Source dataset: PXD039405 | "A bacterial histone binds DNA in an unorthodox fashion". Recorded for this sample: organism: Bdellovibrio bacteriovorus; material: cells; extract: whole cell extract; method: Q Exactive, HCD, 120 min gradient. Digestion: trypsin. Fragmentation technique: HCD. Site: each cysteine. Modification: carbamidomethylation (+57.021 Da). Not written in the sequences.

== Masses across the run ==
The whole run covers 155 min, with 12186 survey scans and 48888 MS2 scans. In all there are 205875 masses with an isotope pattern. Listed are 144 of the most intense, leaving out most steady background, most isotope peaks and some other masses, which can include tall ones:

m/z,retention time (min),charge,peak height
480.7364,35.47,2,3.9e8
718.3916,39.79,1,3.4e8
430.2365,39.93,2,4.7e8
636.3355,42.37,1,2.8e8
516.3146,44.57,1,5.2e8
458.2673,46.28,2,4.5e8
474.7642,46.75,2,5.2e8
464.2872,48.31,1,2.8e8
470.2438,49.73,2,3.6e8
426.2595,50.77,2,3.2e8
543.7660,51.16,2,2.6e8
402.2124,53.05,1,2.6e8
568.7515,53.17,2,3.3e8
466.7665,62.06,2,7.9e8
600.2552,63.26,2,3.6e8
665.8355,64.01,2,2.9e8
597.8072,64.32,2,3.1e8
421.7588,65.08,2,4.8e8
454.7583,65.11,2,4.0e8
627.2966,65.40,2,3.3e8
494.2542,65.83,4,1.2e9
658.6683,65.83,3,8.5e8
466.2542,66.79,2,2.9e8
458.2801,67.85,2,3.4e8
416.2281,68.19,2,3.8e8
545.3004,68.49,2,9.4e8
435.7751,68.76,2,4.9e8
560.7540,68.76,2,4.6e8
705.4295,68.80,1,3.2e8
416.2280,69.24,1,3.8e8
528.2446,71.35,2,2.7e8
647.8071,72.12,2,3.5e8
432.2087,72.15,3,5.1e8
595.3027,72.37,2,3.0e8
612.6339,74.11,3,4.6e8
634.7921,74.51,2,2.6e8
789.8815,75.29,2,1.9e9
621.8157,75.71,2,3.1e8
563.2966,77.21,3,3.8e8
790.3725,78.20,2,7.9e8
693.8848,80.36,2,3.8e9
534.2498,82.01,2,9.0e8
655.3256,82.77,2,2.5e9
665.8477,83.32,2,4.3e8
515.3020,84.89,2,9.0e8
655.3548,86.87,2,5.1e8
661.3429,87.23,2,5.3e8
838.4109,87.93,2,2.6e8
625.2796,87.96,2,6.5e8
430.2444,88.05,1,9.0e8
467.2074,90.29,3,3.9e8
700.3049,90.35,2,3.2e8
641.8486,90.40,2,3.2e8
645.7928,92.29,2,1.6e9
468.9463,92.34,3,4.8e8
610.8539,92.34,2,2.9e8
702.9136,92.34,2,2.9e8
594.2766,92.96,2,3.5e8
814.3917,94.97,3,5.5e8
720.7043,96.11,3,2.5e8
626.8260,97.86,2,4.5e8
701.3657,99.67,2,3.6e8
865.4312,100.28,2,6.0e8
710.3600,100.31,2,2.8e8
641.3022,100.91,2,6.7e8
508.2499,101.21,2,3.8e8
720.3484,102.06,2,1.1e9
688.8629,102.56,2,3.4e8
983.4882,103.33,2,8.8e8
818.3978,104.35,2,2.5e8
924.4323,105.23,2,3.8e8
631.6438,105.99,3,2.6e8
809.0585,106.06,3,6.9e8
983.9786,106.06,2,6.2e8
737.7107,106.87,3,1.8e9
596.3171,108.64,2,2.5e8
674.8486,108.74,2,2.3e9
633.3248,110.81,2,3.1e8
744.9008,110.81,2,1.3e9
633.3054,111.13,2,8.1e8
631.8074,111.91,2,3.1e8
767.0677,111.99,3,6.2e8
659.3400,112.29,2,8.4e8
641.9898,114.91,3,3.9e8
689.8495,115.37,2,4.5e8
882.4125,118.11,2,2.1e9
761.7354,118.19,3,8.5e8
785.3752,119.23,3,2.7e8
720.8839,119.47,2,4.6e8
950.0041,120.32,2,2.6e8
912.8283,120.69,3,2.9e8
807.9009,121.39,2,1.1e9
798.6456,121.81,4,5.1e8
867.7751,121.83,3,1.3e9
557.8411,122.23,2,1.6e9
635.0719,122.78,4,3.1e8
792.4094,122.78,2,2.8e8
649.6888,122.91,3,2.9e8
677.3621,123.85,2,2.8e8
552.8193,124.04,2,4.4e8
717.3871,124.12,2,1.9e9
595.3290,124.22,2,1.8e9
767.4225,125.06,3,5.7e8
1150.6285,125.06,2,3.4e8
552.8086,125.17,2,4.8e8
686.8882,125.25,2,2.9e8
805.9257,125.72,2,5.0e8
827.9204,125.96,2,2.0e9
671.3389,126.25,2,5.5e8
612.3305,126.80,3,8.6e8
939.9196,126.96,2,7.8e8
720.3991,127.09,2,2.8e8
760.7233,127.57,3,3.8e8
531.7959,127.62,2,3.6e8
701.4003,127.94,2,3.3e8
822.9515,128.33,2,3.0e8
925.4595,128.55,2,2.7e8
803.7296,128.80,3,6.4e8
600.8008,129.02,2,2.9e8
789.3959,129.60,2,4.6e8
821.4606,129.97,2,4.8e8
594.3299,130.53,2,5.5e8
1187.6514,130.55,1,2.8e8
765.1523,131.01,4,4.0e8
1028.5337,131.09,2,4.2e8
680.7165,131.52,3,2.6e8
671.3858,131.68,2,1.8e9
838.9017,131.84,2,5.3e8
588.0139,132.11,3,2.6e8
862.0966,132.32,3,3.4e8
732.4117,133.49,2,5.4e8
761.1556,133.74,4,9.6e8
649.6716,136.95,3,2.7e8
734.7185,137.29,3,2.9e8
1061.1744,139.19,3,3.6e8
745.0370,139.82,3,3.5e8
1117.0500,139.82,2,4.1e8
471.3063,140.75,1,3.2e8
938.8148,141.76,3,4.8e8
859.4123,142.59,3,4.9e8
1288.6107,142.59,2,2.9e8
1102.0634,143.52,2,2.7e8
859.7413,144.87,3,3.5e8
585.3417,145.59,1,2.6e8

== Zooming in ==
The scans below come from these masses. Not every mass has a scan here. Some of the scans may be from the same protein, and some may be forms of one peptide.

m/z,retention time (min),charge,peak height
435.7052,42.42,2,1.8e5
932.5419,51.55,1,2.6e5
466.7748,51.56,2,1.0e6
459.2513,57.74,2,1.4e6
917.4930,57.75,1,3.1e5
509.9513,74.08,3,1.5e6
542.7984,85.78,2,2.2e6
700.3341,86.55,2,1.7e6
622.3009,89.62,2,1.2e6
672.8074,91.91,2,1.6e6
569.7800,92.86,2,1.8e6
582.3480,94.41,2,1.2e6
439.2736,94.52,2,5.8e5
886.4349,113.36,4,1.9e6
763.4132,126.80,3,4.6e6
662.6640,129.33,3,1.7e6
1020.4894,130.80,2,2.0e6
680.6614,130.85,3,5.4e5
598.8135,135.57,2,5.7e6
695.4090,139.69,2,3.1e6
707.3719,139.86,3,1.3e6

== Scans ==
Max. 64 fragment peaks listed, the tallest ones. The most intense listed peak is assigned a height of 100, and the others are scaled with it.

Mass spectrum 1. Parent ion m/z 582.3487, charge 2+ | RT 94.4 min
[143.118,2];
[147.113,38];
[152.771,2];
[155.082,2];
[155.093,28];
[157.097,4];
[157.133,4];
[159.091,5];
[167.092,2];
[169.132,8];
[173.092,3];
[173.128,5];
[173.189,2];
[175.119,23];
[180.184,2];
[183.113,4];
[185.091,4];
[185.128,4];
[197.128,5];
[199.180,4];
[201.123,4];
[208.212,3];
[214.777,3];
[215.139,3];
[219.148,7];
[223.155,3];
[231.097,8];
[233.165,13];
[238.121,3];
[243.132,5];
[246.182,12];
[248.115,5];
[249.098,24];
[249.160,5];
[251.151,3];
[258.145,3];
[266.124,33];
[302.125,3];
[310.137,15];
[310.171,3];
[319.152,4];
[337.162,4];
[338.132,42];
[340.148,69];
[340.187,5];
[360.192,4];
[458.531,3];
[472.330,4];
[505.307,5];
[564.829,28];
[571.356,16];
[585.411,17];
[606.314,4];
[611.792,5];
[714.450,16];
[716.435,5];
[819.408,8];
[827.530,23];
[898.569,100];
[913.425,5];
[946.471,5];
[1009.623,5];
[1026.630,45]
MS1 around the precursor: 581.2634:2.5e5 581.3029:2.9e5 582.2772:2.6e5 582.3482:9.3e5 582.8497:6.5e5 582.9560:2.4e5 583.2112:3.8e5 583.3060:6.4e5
Peak assignments: y8 at 898.569 | y9 at 1026.630 | b2 at 266.124 | b2-NH3 at 249.098 | y7 at 827.530 | y1 at 175.119 | y5 at 585.411 | y6 at 714.450 | b2-H2O at 248.115 | internal-LE at 243.132 | y9-NH3^2 at 505.307 | internal-AL at 185.128 | b3 at 337.162 | b3-H2O at 319.152 | internal-AL-CO at 157.133 | internal-LE-CO at 215.139
Top hit: HQALELLALR [99%]
Protein: Putative helicase/SNF2 family domain protein (Bd1666, Q6MMG5)

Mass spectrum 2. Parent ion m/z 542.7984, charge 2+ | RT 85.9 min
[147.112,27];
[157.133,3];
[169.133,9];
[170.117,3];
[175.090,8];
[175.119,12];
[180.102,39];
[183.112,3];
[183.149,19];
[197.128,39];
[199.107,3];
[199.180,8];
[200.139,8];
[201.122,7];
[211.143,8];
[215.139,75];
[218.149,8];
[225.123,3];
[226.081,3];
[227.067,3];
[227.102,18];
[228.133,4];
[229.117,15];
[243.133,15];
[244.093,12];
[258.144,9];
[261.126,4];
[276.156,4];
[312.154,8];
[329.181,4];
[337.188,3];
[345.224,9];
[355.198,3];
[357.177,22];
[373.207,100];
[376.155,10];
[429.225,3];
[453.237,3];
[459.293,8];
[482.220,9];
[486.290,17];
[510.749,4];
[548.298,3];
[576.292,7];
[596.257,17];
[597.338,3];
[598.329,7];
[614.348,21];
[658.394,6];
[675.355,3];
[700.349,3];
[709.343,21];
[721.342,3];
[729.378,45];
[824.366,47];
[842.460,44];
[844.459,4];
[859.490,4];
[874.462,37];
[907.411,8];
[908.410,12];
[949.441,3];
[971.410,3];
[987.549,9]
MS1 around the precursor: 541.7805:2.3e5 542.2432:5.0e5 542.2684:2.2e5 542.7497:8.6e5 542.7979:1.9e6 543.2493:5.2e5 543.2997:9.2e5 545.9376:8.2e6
Peak assignments: y3 at 373.207 | a2 at 215.139 | y6 at 729.378 | y7 at 842.460 | y1 at 147.112 | internal-LDQ at 357.177 | y5 at 614.348 | internal-LP-CO at 183.149 | internal-PE at 227.102 | y4 at 486.290 | internal-LD at 229.117 | b2 at 243.133 | internal-DQ at 244.093 | y2-H2O at 258.144 | internal-LP at 211.143 | internal-LD-CO at 201.122 | y2 at 276.156 | b4-H2O at 453.237 | b2-H2O at 225.123 | internal-PE-CO at 199.107 | y3-H2O at 355.198
Top hit: EILDQLPEK [99%]
Protein: Putative helicase/SNF2 family domain protein (Bd1666, Q6MMG5)
Probable second peptide in the scan: LM(+15.99)DLNCFR [z=2] - y1 at 175.119 | b2 at 261.126 | b3 at 376.155 | y3 at 482.220 | y4 at 596.257 | y5 at 709.343 | y6 at 824.366 | y7 at 971.410

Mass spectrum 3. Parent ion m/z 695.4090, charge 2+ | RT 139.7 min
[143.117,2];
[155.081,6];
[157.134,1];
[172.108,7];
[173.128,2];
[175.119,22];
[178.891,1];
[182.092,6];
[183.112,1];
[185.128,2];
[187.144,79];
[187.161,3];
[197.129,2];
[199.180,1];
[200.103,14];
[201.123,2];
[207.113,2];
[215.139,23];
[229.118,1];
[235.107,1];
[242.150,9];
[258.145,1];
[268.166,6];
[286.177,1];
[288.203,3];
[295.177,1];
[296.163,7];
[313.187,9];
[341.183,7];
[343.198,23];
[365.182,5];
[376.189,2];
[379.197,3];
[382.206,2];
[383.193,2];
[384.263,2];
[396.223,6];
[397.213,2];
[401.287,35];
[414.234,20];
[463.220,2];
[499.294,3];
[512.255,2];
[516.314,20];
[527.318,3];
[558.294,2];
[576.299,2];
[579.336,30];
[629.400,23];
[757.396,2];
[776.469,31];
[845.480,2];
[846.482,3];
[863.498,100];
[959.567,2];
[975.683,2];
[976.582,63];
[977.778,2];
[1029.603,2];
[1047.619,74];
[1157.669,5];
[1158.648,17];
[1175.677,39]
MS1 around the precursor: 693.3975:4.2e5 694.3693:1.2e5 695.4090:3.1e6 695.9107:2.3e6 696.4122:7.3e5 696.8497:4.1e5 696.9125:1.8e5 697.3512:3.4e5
Peak assignments: y7 at 863.498 | a2 at 187.144 | y9 at 1047.619 | y8 at 976.582 | y10 at 1175.677 | y3 at 401.287 | y6 at 776.469 | y10-H2O^2 at 579.336 | b2 at 215.139 | b3 at 343.198 | y5 at 629.400 | y1 at 175.119 | b4 at 414.234 | y4 at 516.314 | y10-NH3 at 1158.648 | internal-QA at 200.103 | internal-LQ at 242.150 | internal-LQA at 313.187 | internal-QA-CO at 172.108 | b4-H2O at 396.223 | y10-H2O at 1157.669 | y2 at 288.203 | b5 at 527.318 | internal-SFLD at 463.220 | internal-LS at 201.123 | y9-H2O at 1029.603 | internal-FLD at 376.189 | internal-SF-CO at 207.113 | internal-LS-CO at 173.128 | y3-NH3 at 384.263 | y7-H2O at 845.480 | b2-H2O at 197.129 | internal-AL at 185.128 | internal-LD at 229.118 | internal-AL-CO at 157.134 | internal-SF at 235.107 | internal-LS-H2O at 183.112
Top hit: TLQALSFLDLLR [99%]
Protein: Putative helicase/SNF2 family domain protein (Bd1666, Q6MMG5)

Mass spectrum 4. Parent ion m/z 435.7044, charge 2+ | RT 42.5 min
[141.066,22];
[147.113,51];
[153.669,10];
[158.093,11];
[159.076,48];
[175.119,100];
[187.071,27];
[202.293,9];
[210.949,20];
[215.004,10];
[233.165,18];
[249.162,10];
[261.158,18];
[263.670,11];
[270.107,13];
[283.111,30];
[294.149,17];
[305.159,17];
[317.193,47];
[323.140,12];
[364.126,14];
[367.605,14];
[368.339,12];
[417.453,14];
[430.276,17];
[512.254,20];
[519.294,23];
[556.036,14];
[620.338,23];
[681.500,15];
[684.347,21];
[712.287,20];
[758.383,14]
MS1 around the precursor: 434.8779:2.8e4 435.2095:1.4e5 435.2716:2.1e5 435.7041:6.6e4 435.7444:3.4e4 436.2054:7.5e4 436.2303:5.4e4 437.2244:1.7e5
Peak assignments: y1 at 147.113 | a2 at 159.076 | b2 at 187.071 | y6-CH4SO at 620.338 | y5-CH4SO at 519.294 | y6 at 684.347 | y4 at 512.254 | y2 at 294.149 | b3-H2O at 270.107
Top hit: GETAAFM(+15.99)K [60%]
Protein: Putative helicase/SNF2 family domain protein (Bd1666, Q6MMG5), if the peptide is right

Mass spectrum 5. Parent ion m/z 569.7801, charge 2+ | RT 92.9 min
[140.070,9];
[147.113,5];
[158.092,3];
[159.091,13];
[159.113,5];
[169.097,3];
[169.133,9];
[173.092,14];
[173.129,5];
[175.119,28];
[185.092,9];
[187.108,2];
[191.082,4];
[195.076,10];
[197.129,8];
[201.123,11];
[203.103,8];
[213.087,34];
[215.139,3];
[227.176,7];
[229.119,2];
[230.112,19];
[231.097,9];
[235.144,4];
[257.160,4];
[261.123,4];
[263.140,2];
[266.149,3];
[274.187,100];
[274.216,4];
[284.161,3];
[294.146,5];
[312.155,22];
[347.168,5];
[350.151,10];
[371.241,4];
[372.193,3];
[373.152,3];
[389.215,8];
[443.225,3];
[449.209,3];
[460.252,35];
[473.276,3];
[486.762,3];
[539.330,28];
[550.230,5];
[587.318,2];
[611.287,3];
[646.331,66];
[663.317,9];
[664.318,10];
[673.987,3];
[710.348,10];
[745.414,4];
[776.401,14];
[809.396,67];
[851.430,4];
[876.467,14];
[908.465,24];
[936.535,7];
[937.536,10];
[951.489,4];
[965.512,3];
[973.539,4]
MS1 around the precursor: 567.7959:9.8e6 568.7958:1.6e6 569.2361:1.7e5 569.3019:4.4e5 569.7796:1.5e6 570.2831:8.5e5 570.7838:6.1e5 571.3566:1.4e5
Peak assignments: y2 at 274.187 | y6 at 809.396 | y5 at 646.331 | y4 at 460.252 | b2-H2O at 213.087 | y1 at 175.119 | y7 at 908.465 | b3-H2O at 312.155 | imm W at 159.091 | internal-TV at 201.123 | internal-YW at 350.151 | b2 at 231.097 | a2 at 203.103 | y3 at 389.215 | internal-TV-CO at 173.129 | y2-NH3 at 257.160 | internal-VY-CO at 235.144 | y1-NH3 at 158.092 | y4-NH3 at 443.225 | internal-WAD at 373.152 | internal-VY at 263.140
Top hit: ETVYWADVR [99%]
Protein: Putative helicase/SNF2 family domain protein (Bd1666, Q6MMG5)

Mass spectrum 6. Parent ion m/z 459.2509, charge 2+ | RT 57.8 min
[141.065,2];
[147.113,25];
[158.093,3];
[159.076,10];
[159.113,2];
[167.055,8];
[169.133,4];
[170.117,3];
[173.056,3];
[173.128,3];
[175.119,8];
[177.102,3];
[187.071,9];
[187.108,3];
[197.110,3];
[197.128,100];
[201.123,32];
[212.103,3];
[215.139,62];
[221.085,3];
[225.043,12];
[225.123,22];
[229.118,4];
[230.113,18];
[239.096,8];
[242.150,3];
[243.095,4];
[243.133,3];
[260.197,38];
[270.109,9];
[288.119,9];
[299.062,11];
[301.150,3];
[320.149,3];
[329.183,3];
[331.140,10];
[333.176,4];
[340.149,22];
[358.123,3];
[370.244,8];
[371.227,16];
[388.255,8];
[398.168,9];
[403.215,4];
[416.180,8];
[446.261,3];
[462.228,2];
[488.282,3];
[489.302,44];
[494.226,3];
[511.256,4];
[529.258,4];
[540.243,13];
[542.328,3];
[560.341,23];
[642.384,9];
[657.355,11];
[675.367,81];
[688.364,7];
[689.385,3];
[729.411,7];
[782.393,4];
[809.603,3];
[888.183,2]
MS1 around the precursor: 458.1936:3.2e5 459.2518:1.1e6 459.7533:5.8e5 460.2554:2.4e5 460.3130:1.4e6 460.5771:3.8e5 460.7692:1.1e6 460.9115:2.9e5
Peak assignments: y6 at 675.367 | a2 at 215.139 | y4 at 489.302 | y2 at 260.197 | internal-ID-CO at 201.123 | y1 at 147.113 | y5 at 560.341 | b2-H2O at 225.123 | b3-H2O at 340.149 | internal-TQ at 230.113 | y3-NH3 at 371.227 | y6-H2O at 657.355 | internal-DA-CO at 159.076 | internal-DA at 187.071 | internal-DAT-H2O at 270.109 | internal-DAT at 288.119 | y3-H2O at 370.244 | y3 at 388.255 | internal-DATQ at 416.180 | internal-ID at 229.118 | y5-H2O at 542.328 | b2 at 243.133 | internal-ATQ at 301.150 | internal-TQ-H2O at 212.103 | y6-H2O^2 at 329.183 | internal-QL at 242.150
Top hit: EIDATQLK [99%]
Protein: Putative helicase/SNF2 family domain protein (Bd1666, Q6MMG5)

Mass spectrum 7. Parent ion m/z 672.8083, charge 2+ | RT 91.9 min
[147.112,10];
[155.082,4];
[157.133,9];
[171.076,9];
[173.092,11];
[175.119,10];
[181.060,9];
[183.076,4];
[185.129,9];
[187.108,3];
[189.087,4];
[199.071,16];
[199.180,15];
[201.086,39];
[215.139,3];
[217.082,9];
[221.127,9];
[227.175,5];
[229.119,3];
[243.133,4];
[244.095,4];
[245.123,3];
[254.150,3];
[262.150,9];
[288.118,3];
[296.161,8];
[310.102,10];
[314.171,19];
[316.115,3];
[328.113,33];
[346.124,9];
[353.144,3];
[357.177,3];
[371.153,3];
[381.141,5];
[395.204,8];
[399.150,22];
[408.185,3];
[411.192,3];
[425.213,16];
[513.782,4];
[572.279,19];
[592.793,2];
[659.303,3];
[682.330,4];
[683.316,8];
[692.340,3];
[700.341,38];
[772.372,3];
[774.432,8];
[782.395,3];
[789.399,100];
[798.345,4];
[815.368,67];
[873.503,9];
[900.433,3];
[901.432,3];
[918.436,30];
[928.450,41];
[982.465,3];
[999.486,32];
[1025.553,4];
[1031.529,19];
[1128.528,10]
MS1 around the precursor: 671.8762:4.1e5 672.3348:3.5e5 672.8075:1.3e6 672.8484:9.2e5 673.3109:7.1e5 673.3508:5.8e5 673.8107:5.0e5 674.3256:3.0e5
Peak assignments: y6 at 815.368 | y7 at 928.450 | y5 at 700.341 | b3-H2O at 328.113 | y8 at 999.486 | b4-H2O at 399.150 | y4 at 572.279 | b2-H2O at 199.071 | y3 at 425.213 | y1 at 175.119 | y9 at 1128.528 | internal-AL-CO at 157.133 | internal-AL at 185.129 | b3 at 346.124 | y2 at 262.150 | b2 at 217.082 | y5-NH3 at 683.316 | y6-NH3 at 798.345 | a2 at 189.087 | y5-H2O at 682.330 | internal-SEA at 288.118 | internal-LDQ at 357.177 | internal-LD at 229.119 | y8-NH3 at 982.465 | y6^2 at 408.185 | y2-NH3 at 245.123
Top hit: ESEALDQFYSR [99%]
Protein: Putative helicase/SNF2 family domain protein (Bd1666, Q6MMG5)
Probable second peptide in the scan: EALLEPQNAGFR [z=2] - b2 at 201.086 | b3 at 314.171 | y7 at 789.399 | y8 at 918.436 | y9 at 1031.529

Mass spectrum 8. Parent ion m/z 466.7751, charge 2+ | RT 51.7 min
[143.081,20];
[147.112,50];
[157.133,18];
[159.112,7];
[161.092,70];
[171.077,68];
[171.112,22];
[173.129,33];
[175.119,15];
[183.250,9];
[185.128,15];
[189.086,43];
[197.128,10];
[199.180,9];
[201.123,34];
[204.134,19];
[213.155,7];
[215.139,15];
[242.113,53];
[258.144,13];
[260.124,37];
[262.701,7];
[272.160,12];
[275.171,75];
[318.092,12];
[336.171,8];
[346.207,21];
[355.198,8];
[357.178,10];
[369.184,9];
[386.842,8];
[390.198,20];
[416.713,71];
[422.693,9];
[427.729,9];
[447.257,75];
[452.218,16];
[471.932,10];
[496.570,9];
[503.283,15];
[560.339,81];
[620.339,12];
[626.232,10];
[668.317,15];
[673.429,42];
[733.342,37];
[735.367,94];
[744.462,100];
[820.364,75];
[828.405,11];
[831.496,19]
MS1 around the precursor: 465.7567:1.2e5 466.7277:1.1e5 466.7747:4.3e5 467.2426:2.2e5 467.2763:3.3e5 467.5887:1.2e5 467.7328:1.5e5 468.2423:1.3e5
Peak assignments: y7 at 744.462 | y5 at 560.339 | y2 at 275.171 | y4 at 447.257 | a2 at 161.092 | b2-H2O at 171.077 | b3-H2O at 242.113 | y1 at 147.112 | b2 at 189.086 | y6 at 673.429 | b3 at 260.124 | y3 at 346.207 | y8 at 831.496 | internal-AL-CO at 157.133 | internal-LT at 215.139 | internal-AL at 185.128 | y2-NH3 at 258.144 | y5-NH3^2 at 272.160 | internal-LT-H2O at 197.128 | b4-H2O at 355.198
Top hit: TSALLTAQK [99%]
Protein: Putative helicase/SNF2 family domain protein (Bd1666, Q6MMG5)

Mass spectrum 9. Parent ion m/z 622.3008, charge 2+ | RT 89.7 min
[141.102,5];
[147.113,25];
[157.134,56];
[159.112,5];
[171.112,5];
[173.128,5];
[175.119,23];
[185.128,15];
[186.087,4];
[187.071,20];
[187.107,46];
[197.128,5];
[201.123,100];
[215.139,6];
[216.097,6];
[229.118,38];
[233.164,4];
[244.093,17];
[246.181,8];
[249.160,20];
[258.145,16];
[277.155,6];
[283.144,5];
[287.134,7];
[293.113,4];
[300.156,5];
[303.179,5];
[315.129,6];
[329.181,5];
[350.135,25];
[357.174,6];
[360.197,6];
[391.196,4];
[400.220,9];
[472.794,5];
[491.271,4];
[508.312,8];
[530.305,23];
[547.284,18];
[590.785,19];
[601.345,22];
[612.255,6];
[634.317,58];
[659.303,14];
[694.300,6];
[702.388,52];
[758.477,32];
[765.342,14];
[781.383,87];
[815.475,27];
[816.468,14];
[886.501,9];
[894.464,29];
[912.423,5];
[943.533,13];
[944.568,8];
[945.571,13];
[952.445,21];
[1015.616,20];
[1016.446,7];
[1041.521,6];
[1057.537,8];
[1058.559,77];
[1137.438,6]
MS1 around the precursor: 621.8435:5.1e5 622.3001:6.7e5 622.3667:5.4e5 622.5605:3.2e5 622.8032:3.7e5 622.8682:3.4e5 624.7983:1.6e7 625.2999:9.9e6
Peak assignments: y7 at 781.383 | y6 at 634.317 | y8 at 894.464 | b3 at 350.135 | y1 at 175.119 | b2 at 187.071 | y5 at 547.284 | y9 at 1057.537 | y2-NH3 at 287.134 | y7^2 at 391.196
Top hit: GEYLFSGSVER [99%]
Protein: Putative helicase/SNF2 family domain protein (Bd1666, Q6MMG5)

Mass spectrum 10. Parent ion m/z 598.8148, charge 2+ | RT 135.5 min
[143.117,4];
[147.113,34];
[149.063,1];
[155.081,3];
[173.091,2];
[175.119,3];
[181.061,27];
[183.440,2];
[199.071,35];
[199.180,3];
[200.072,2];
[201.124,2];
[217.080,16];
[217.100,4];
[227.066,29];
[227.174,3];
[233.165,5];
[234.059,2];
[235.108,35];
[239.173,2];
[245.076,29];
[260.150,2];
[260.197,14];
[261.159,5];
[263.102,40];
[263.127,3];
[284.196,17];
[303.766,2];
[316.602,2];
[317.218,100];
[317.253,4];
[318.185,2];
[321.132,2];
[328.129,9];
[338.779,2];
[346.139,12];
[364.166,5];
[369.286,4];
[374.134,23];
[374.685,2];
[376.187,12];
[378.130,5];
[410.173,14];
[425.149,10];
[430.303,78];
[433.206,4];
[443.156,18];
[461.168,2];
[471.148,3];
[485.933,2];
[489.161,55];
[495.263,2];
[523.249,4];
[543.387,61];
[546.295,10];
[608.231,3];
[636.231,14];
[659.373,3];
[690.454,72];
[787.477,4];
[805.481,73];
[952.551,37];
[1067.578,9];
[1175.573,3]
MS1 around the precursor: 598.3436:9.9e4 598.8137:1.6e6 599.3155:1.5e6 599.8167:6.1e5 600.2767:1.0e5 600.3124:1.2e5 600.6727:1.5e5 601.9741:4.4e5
Peak assignments: y3 at 317.218 | y4 at 430.303 | y7 at 805.481 | y6 at 690.454 | y5 at 543.387 | b4-H2O at 489.161 | internal-DF at 263.102 | y8 at 952.551 | internal-DF-CO at 235.108 | y1 at 147.113 | b2 at 245.076 | b2-H2O at 227.066 | b3-H2O at 374.134 | internal-LLG at 284.196 | a2 at 217.080 | b5-H2O at 636.231 | y2 at 260.197 | internal-FDF at 410.173 | internal-DFL at 376.187 | y9 at 1067.578 | internal-FL at 261.159 | internal-FL-CO at 233.165 | internal-DFD at 378.130 | y7-H2O at 787.477 | internal-LL at 227.174 | internal-LL-CO at 199.180
Top hit: EDFDFLLGLK [99%]
Protein: Putative helicase/SNF2 family domain protein (Bd1666, Q6MMG5)

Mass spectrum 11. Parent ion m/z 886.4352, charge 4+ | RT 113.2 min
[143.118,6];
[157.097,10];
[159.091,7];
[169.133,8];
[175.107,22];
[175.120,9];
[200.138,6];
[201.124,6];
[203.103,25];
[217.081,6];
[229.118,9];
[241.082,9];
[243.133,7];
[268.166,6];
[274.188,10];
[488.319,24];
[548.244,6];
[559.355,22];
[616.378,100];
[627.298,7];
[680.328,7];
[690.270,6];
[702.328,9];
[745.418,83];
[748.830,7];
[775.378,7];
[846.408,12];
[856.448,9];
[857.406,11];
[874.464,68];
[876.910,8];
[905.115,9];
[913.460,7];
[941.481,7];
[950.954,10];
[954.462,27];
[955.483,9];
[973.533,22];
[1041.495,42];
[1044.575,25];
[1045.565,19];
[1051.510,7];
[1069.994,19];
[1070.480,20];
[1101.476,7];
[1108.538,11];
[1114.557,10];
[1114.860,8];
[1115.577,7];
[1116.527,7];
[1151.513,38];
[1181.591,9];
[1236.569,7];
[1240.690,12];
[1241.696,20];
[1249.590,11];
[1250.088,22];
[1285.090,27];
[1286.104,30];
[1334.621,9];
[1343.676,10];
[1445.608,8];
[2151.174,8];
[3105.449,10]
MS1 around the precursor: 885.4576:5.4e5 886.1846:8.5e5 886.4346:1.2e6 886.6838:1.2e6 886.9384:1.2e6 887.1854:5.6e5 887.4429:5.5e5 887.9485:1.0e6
Peak assignments: y6 at 616.378 | y7 at 745.418 | y8 at 874.464 | b21^2 at 1151.513 | y24-NH3^2 at 1286.104 | b9 at 954.462 | b24^2 at 1285.090 | y10 at 1044.575 | b2 at 203.103 | y4 at 488.319 | a2 at 175.107 | b23^2 isotope at 1250.088 | y9 at 973.533 | y5 at 559.355 | y12 isotope at 1241.696 | b20^2 at 1069.994 | y12 at 1240.690 | b23^2 at 1249.590 | b8 at 857.406 | y2 at 274.188 | b25^2 at 1334.621 | b7-H2O at 702.328 | y8-H2O at 856.448 | internal-VE at 229.118 | b11 at 1181.591 | y1 at 175.120 | y17-H2O^2 at 913.460 | y26^3 at 941.481 | internal-EL at 243.133 | y20-NH3^2 at 1051.510 | internal-PVA at 268.166 | internal-TV at 201.124 | internal-TD at 217.081
Top hit: TTTDTTVHPLNELSMGTSHDYPVAVEEGATIVR as its M+1 isotope [99%]
Protein: Pyridoxal phosphate homeostasis protein (Bd0466, Q6MQK0)

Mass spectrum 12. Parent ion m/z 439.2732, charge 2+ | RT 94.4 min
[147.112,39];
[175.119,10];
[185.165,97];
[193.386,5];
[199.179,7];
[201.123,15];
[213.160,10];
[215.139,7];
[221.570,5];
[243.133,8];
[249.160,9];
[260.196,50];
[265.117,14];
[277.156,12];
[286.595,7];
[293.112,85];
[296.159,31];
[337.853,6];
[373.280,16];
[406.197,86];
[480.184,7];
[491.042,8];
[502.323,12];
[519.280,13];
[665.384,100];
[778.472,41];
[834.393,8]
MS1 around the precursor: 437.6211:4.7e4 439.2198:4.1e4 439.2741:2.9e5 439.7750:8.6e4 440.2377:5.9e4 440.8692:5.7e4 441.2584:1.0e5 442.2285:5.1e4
Peak assignments: y5 at 665.384 | a2 at 185.165 | internal-LYE at 406.197 | internal-YE at 293.112 | y2 at 260.196 | y6 at 778.472 | y1 at 147.112 | y3 at 373.280 | internal-YE-CO at 265.117 | internal-LYEI at 519.280 | internal-LY at 277.156 | y4 at 502.323 | b2 at 213.160 | internal-LY-CO at 249.160 | internal-EI at 243.133 | internal-EI-CO at 215.139
Top hit: VLYEILK [99%]
Protein: Putative helicase/SNF2 family domain protein (Bd1666, Q6MMG5)

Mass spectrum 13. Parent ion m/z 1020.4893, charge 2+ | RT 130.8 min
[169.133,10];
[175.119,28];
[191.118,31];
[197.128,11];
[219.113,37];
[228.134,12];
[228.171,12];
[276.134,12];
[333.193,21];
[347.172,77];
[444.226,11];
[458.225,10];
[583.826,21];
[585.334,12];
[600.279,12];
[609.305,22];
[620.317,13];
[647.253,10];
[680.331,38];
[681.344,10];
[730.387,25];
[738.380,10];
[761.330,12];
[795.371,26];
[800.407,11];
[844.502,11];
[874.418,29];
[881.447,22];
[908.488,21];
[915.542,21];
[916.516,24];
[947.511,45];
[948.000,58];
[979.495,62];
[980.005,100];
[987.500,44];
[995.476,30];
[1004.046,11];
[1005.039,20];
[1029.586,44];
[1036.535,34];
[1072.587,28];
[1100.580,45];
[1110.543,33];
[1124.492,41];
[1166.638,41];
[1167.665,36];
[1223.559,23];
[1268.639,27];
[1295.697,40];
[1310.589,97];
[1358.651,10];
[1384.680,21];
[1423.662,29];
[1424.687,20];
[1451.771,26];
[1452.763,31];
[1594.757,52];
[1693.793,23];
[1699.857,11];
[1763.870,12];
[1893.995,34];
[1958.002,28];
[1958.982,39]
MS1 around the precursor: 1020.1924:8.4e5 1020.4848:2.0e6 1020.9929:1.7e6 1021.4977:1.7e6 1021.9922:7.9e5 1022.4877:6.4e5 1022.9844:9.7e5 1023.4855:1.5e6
Peak assignments: y11 at 1310.589 | b3 at 347.172 | y14 at 1594.757 | y9 at 1124.492 | y5 at 680.331 | b2 at 219.113 | a2 at 191.118 | y12 at 1423.662 | y6 at 795.371 | b7 at 730.387 | y10 at 1223.559 | y15 at 1693.793 | y4 at 609.305 | y2 at 333.193 | b6-NH3 at 600.279 | y3-H2O at 444.226 | b8-NH3 at 800.407
Top hit: AFQVGNISVEAEDAFEWK [99%]
Protein: Putative helicase/SNF2 family domain protein (Bd1666, Q6MMG5)
Probable second peptide in the scan: VKDDSESLLLPVYM(+15.99)GVEHNAASWLVLR [z=3] - y1 at 175.119 | b2 at 228.171 | b4 at 458.225 | b7 at 761.330 | y7 at 844.502 | b8 at 874.418 | y8 at 915.542 | b9 at 987.500 | y9 at 1029.586 | b10 at 1100.580 | y10 at 1166.638 | y13 at 1451.771 | y17 at 1958.002

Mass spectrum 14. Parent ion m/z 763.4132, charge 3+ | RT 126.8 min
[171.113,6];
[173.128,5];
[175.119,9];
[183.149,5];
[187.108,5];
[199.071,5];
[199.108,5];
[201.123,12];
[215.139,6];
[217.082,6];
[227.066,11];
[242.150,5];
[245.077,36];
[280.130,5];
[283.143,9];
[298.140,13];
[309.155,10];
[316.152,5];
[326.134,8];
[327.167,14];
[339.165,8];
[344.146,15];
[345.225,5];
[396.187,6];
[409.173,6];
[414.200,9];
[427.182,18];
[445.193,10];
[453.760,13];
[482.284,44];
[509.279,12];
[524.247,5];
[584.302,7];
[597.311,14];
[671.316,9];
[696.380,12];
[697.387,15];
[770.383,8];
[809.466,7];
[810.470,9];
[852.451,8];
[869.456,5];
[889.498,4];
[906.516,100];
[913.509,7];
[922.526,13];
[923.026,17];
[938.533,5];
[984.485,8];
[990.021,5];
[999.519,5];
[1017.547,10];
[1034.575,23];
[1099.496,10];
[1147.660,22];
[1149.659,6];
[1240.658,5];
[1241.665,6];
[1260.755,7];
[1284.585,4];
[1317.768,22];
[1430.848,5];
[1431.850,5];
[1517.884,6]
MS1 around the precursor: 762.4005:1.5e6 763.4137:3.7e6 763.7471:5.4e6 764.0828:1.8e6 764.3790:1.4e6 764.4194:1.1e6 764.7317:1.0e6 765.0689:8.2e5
Peak assignments: y8 at 906.516 | y4 at 482.284 | b2 at 245.077 | y9 at 1034.575 | y12 at 1317.768 | y10 at 1147.660 | b4-H2O at 427.182 | y17^2 isotope at 923.026 | b3 at 344.146 | internal-PTQ at 327.167 | y5 at 597.311 | y17^2 at 922.526 | y8^2 at 453.760 | y6 at 696.380 | internal-VT at 201.123 | y9-NH3^2 at 509.279 | b2-H2O at 227.066 | b4 at 445.193 | y9-NH3 at 1017.547 | internal-PTQ-H2O at 309.155 | y1 at 175.119 | internal-PTQS at 414.200 | b3-H2O at 326.134 | y7 at 809.466 | y11 at 1260.755 | internal-PTQSLG at 584.302 | y14 at 1517.884 | internal-LG at 171.113 | a2 at 217.082 | y13 isotope at 1431.850 | y3 at 345.225 | internal-TP at 199.108 | internal-VT-CO at 173.128 | y13 at 1430.848 | a3 at 316.152 | internal-LQ at 242.150 | y8-NH3 at 889.498
Top hit: EDVTPTQSLGLLQPLVDHGIR [99%]
Protein: Putative helicase/SNF2 family domain protein (Bd1666, Q6MMG5)

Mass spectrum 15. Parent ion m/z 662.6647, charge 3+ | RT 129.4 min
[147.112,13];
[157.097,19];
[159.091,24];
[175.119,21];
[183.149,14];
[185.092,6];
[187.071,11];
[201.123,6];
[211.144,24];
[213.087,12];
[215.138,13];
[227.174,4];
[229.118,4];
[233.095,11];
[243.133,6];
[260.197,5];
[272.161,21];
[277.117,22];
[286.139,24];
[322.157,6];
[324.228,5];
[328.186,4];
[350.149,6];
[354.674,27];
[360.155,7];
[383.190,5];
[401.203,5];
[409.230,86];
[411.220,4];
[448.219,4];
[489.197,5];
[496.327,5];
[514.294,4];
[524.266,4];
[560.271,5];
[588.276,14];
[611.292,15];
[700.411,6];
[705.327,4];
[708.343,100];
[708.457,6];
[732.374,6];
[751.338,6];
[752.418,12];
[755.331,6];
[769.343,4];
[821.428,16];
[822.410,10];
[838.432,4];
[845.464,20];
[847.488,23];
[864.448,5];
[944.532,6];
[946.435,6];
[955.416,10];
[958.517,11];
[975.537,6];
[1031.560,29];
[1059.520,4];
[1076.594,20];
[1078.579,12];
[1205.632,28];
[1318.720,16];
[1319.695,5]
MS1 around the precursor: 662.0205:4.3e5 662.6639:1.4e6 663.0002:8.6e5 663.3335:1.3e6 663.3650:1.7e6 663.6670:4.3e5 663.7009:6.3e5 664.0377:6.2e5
Peak assignments: y6 at 708.343 | y3 at 409.230 | y9 at 1031.560 | y6^2 at 354.674 | imm W at 159.091 | internal-PL at 211.144 | internal-FE at 277.117 | y1 at 175.119 | y7 at 821.428 | y5 at 611.292 | b5-H2O at 588.276 | internal-PL-CO at 183.149 | b2-H2O at 213.087 | b7 at 955.416 | b3-H2O at 360.155 | b6-H2O at 751.338 | internal-EV-CO at 201.123 | internal-YW at 350.149 | internal-YW-CO at 322.157 | internal-PS at 185.092 | internal-PLL at 324.228 | b4-H2O at 489.197 | b6 at 769.343 | internal-EV at 229.118 | y7^2 at 411.220 | internal-LL at 227.174 | y4 at 524.266
Top hit: ETFEVYWPLLPSDPHR [99%]
Protein: Putative helicase/SNF2 family domain protein (Bd1666, Q6MMG5)
Probable second peptide in the scan: VGEITGLIETQFGFHVIK [z=3] - y1 at 147.112 | b2 at 157.097 | y2 at 260.197 | b3 at 286.139 | y4 at 496.327 | y6 at 700.411 | y7 at 847.488 | y8 at 975.537 | y9 at 1076.594 | y10 at 1205.632 | y11 at 1318.720

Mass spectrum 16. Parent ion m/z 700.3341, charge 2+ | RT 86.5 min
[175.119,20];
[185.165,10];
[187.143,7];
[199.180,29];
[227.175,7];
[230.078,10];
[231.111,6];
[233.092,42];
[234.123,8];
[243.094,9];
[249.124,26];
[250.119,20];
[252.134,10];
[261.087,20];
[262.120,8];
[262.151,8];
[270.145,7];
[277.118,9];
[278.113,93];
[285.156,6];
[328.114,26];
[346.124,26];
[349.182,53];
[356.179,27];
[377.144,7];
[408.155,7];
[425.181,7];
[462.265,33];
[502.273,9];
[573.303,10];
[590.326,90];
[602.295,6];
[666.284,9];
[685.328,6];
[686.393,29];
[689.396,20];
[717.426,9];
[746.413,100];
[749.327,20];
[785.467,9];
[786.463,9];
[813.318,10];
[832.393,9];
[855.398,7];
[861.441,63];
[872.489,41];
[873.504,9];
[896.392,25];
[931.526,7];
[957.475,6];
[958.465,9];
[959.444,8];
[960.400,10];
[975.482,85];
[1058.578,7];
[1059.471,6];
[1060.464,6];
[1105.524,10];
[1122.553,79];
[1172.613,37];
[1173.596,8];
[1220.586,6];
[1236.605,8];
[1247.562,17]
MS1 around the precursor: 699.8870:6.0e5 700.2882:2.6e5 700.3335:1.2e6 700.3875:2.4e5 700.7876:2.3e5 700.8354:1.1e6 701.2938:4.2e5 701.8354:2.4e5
Peak assignments: y7 at 746.413 | b2 at 278.113 | y5 at 590.326 | y9 at 975.482 | y10 at 1122.553 | y8 at 861.441 | y3 at 349.182 | y4 at 462.265 | y1 at 175.119 | b2-NH3 at 261.087 | a2 at 250.119 | y6 at 689.396 | internal-ND at 230.078 | y5-NH3 at 573.303 | y10-NH3 at 1105.524 | y9-NH3 at 958.465 | internal-NF at 262.120 | y2 at 262.151 | internal-NF-CO at 234.123 | y11 at 1236.605 | b3-NH3 at 408.155 | internal-FND at 377.144 | b3 at 425.181 | y9-H2O at 957.475 | internal-GVQ at 285.156
Top hit: YNFNDGVQISSR [99%]
Protein: Putative helicase/SNF2 family domain protein (Bd1666, Q6MMG5)

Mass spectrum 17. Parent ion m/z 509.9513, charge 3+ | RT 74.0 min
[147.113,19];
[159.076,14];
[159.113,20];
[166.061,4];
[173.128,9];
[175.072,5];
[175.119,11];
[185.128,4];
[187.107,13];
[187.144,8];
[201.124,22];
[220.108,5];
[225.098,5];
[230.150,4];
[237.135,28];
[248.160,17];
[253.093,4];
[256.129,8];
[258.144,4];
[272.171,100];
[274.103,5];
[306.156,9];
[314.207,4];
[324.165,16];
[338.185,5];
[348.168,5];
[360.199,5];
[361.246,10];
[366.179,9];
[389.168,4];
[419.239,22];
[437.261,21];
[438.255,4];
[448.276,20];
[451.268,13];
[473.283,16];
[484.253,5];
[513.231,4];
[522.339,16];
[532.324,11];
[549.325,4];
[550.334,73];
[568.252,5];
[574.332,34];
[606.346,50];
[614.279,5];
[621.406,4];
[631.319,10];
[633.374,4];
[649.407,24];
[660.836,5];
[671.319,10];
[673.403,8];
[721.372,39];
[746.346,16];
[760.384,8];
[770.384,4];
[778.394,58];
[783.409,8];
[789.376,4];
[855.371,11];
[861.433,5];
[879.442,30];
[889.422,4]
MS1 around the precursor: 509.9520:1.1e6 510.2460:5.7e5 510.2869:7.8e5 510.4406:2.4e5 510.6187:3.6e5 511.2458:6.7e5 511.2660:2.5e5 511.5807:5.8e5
Peak assignments: b5 at 550.334 | y8 at 778.394 | y6 at 606.346 | y7 at 721.372 | y9 at 879.442 | b2 at 237.135 | b6 at 649.407 | internal-SL at 201.124 | b4-H2O at 419.239 | y4 at 448.276 | y1 at 147.113 | y2 at 248.160 | b3 at 324.165 | a5 at 522.339 | internal-TG at 159.076 | internal-HSLL at 451.268 | b5-H2O at 532.324 | y3 at 361.246 | b3-H2O at 306.156 | internal-SL-CO at 173.128 | y8-H2O at 760.384 | internal-HS at 225.098 | y9-H2O at 861.433 | internal-TGD at 274.103 | internal-HSL at 338.185 | internal-SLL at 314.207 | a6 at 621.406 | y2-H2O at 230.150 | y5 at 549.325 | internal-VTG at 258.144
Top hit: VHSLLVTGDGTSLTK [99%]
Protein: Putative helicase/SNF2 family domain protein (Bd1666, Q6MMG5)

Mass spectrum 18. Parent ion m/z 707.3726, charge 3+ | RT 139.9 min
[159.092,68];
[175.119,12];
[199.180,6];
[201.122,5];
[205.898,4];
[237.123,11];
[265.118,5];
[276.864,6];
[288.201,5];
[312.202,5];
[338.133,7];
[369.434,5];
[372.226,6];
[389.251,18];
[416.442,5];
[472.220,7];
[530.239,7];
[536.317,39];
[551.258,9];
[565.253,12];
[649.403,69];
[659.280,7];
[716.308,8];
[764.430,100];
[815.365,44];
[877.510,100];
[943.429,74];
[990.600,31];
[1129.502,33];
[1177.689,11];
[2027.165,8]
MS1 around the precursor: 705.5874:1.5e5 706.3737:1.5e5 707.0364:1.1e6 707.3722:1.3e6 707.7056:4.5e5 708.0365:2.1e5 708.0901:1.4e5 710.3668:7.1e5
Peak assignments: y6 at 764.430 | y7 at 877.510 | b8 at 943.429 | y5 at 649.403 | imm W at 159.092 | b7 at 815.365 | y4 at 536.317 | b9 at 1129.502 | y8 at 990.600 | y3 at 389.251 | b9^2 at 565.253 | y1 at 175.119 | a2 at 237.123 | b6 at 716.308 | b5 at 659.280 | b4 at 530.239 | b8^2 at 472.220 | y3-NH3 at 372.226 | b2 at 265.118 | y2 at 288.201
Top hit: TYQHEGVQWLLDLFTLR as its M+1 isotope [99%]
Protein: Putative helicase/SNF2 family domain protein (Bd1666, Q6MMG5)

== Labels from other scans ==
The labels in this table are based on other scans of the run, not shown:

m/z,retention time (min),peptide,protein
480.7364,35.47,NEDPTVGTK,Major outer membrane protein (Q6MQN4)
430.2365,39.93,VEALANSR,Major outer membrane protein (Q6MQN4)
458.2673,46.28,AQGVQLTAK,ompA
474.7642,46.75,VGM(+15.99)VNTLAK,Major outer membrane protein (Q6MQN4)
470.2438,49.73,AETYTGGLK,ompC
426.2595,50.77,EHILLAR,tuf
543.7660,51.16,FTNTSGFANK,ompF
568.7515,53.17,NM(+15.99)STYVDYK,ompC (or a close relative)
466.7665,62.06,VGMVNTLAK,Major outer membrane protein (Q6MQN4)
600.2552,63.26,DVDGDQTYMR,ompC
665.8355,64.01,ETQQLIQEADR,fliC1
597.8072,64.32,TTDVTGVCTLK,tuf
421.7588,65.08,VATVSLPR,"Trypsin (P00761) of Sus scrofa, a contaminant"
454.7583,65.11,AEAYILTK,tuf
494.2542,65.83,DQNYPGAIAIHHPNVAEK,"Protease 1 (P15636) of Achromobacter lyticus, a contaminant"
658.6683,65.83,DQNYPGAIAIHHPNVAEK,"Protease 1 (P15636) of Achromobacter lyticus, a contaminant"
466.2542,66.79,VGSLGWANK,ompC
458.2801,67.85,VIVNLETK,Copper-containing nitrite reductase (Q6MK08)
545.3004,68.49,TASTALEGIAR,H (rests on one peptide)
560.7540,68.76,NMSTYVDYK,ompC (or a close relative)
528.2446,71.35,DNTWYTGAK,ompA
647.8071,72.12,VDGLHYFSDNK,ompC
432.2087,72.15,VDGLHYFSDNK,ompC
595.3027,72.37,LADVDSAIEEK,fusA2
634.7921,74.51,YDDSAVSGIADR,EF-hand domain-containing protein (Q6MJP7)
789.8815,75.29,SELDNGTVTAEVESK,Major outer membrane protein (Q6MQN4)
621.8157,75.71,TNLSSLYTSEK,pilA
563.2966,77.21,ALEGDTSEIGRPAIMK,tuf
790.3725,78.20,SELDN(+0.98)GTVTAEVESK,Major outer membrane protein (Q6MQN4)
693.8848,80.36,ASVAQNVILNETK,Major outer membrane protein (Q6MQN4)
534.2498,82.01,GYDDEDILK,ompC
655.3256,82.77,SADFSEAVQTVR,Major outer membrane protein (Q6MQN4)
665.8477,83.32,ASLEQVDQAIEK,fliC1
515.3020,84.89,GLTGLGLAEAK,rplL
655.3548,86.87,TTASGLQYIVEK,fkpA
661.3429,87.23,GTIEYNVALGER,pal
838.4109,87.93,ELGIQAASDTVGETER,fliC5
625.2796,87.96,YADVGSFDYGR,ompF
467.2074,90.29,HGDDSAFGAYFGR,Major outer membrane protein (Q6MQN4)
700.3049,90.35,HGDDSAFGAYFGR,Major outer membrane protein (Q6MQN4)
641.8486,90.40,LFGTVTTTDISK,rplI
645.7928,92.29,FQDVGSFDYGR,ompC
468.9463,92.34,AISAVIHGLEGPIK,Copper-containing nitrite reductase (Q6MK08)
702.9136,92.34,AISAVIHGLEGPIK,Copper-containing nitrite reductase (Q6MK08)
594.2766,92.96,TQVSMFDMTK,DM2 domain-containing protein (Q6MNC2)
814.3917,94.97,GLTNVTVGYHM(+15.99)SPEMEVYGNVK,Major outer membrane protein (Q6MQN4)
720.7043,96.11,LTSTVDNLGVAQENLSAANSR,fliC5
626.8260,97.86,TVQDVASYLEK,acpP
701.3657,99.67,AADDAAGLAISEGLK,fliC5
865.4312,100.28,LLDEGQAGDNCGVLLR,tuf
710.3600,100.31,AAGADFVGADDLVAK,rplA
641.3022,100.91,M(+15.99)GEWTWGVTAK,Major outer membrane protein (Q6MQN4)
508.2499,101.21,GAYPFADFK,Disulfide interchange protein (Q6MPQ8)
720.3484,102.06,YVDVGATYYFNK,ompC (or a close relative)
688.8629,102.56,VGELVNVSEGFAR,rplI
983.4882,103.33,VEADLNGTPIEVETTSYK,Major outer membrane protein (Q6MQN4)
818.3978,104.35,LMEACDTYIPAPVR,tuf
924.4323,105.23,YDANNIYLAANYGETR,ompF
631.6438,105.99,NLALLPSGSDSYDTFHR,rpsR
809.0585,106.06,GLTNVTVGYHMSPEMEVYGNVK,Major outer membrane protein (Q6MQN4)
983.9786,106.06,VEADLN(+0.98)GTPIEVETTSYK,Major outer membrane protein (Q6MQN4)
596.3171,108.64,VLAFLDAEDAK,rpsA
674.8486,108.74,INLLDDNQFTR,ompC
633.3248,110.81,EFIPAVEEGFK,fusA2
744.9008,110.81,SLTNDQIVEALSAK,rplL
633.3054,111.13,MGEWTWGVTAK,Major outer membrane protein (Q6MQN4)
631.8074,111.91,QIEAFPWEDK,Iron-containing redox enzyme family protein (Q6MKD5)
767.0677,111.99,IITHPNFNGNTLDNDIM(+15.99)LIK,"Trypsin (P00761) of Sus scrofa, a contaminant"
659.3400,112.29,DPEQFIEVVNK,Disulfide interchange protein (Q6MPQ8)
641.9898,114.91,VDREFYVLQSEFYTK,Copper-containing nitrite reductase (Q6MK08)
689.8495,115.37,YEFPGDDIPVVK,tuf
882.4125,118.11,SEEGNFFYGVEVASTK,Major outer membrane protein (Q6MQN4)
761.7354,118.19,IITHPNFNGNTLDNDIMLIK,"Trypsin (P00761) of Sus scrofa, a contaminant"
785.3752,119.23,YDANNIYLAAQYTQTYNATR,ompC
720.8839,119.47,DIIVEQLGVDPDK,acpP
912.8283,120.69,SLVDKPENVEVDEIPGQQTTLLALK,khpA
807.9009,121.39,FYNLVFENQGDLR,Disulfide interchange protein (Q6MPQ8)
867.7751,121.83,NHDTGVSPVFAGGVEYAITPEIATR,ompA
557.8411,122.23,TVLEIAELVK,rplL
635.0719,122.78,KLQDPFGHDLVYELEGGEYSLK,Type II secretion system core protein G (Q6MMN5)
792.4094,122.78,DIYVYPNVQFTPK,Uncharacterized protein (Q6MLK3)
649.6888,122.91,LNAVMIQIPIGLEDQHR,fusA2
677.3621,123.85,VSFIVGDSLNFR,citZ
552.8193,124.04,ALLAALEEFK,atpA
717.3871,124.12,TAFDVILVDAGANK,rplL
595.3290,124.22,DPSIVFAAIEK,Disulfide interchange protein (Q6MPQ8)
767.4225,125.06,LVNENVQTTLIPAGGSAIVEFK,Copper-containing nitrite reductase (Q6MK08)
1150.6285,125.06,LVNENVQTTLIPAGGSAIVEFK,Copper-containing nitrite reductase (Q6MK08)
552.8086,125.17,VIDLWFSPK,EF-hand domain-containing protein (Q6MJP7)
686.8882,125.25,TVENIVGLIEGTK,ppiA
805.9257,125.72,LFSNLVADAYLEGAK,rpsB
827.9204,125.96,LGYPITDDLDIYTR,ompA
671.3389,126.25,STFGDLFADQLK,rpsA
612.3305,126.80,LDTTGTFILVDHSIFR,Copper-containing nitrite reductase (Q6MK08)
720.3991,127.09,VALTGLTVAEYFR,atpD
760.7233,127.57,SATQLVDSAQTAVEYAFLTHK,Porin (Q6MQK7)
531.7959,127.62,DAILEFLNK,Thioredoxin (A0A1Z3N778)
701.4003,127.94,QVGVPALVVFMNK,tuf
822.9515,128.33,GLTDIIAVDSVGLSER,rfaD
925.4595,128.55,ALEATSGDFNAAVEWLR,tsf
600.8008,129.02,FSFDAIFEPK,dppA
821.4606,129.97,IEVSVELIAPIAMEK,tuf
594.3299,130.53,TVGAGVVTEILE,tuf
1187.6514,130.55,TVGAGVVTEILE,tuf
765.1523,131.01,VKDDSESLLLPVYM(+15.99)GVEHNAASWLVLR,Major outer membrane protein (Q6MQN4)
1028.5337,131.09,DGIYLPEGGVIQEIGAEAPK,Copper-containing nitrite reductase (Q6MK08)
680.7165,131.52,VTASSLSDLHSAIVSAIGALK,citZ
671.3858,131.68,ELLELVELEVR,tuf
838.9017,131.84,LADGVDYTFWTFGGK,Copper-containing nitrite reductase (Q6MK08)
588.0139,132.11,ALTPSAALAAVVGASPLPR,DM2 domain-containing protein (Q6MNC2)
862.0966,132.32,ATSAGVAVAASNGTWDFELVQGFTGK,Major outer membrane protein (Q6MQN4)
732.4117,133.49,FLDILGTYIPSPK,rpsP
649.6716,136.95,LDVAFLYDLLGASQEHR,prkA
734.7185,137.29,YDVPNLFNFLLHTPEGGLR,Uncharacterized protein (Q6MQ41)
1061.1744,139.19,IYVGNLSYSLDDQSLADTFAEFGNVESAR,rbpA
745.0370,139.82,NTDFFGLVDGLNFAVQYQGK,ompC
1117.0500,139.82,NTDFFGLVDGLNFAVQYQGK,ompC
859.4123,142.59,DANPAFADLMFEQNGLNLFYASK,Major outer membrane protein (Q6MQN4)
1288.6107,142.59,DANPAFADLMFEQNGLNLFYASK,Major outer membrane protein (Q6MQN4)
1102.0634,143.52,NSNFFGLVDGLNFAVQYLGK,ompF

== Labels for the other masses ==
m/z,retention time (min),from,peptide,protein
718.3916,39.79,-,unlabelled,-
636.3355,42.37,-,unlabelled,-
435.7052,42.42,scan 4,GETAAFM(+15.99)K (uncertain),"Putative helicase/SNF2 family domain protein (Q6MMG5), if the peptide is right"
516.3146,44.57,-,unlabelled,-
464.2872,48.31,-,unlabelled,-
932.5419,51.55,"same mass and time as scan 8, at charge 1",TSALLTAQK,Putative helicase/SNF2 family domain protein (Q6MMG5)
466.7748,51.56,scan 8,TSALLTAQK,Putative helicase/SNF2 family domain protein (Q6MMG5)
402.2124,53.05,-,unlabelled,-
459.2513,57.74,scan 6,EIDATQLK,Putative helicase/SNF2 family domain protein (Q6MMG5)
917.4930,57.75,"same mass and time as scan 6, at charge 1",EIDATQLK,Putative helicase/SNF2 family domain protein (Q6MMG5)
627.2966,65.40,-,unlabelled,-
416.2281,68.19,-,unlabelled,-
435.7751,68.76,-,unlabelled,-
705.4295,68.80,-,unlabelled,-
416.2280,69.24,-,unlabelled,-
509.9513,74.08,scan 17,VHSLLVTGDGTSLTK,Putative helicase/SNF2 family domain protein (Q6MMG5)
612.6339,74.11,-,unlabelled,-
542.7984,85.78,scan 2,EILDQLPEK,Putative helicase/SNF2 family domain protein (Q6MMG5)
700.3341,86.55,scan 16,YNFNDGVQISSR,Putative helicase/SNF2 family domain protein (Q6MMG5)
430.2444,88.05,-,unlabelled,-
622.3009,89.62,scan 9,GEYLFSGSVER,Putative helicase/SNF2 family domain protein (Q6MMG5)
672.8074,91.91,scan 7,ESEALDQFYSR,Putative helicase/SNF2 family domain protein (Q6MMG5)
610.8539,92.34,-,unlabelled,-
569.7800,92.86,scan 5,ETVYWADVR,Putative helicase/SNF2 family domain protein (Q6MMG5)
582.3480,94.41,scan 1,HQALELLALR,Putative helicase/SNF2 family domain protein (Q6MMG5)
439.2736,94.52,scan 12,VLYEILK,Putative helicase/SNF2 family domain protein (Q6MMG5)
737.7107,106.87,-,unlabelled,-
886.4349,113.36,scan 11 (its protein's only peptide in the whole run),TTTDTTVHPLNELSMGTSHDYPVAVEEGATIVR as its M+1 isotope,Pyridoxal phosphate homeostasis protein (Q6MQK0) (rests on one peptide)
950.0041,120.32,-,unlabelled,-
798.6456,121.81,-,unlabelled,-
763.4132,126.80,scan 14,EDVTPTQSLGLLQPLVDHGIR,Putative helicase/SNF2 family domain protein (Q6MMG5)
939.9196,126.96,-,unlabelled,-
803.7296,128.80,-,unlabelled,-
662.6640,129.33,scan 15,ETFEVYWPLLPSDPHR,Putative helicase/SNF2 family domain protein (Q6MMG5)
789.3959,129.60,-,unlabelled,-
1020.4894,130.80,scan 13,AFQVGNISVEAEDAFEWK,Putative helicase/SNF2 family domain protein (Q6MMG5)
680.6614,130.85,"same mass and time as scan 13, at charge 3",AFQVGNISVEAEDAFEWK,Putative helicase/SNF2 family domain protein (Q6MMG5)
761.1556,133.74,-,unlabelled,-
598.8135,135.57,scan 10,EDFDFLLGLK,Putative helicase/SNF2 family domain protein (Q6MMG5)
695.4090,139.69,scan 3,TLQALSFLDLLR,Putative helicase/SNF2 family domain protein (Q6MMG5)
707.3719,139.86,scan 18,TYQHEGVQWLLDLFTLR as its M+1 isotope,Putative helicase/SNF2 family domain protein (Q6MMG5)
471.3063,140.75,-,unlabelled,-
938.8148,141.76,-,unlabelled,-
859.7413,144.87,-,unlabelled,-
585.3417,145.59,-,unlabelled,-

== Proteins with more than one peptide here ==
- Scans 1, 2, 3, 5, 6, 7, 8, 9, 10, 12, 13, 14, 15, 16, 17 and 18: 16 peptides of Putative helicase/SNF2 family domain protein (Bd1666, Q6MMG5). These scans cover residues 219-227, 238-249, 272-287, 329-346, 357-365, 393-403, 565-579, 617-627, 631-637, 683-703, 749-756, 813-822, 863-879, 893-904, 1075-1083 and 1321-1330 of its 1330 residues. Scan 4 may belong here too.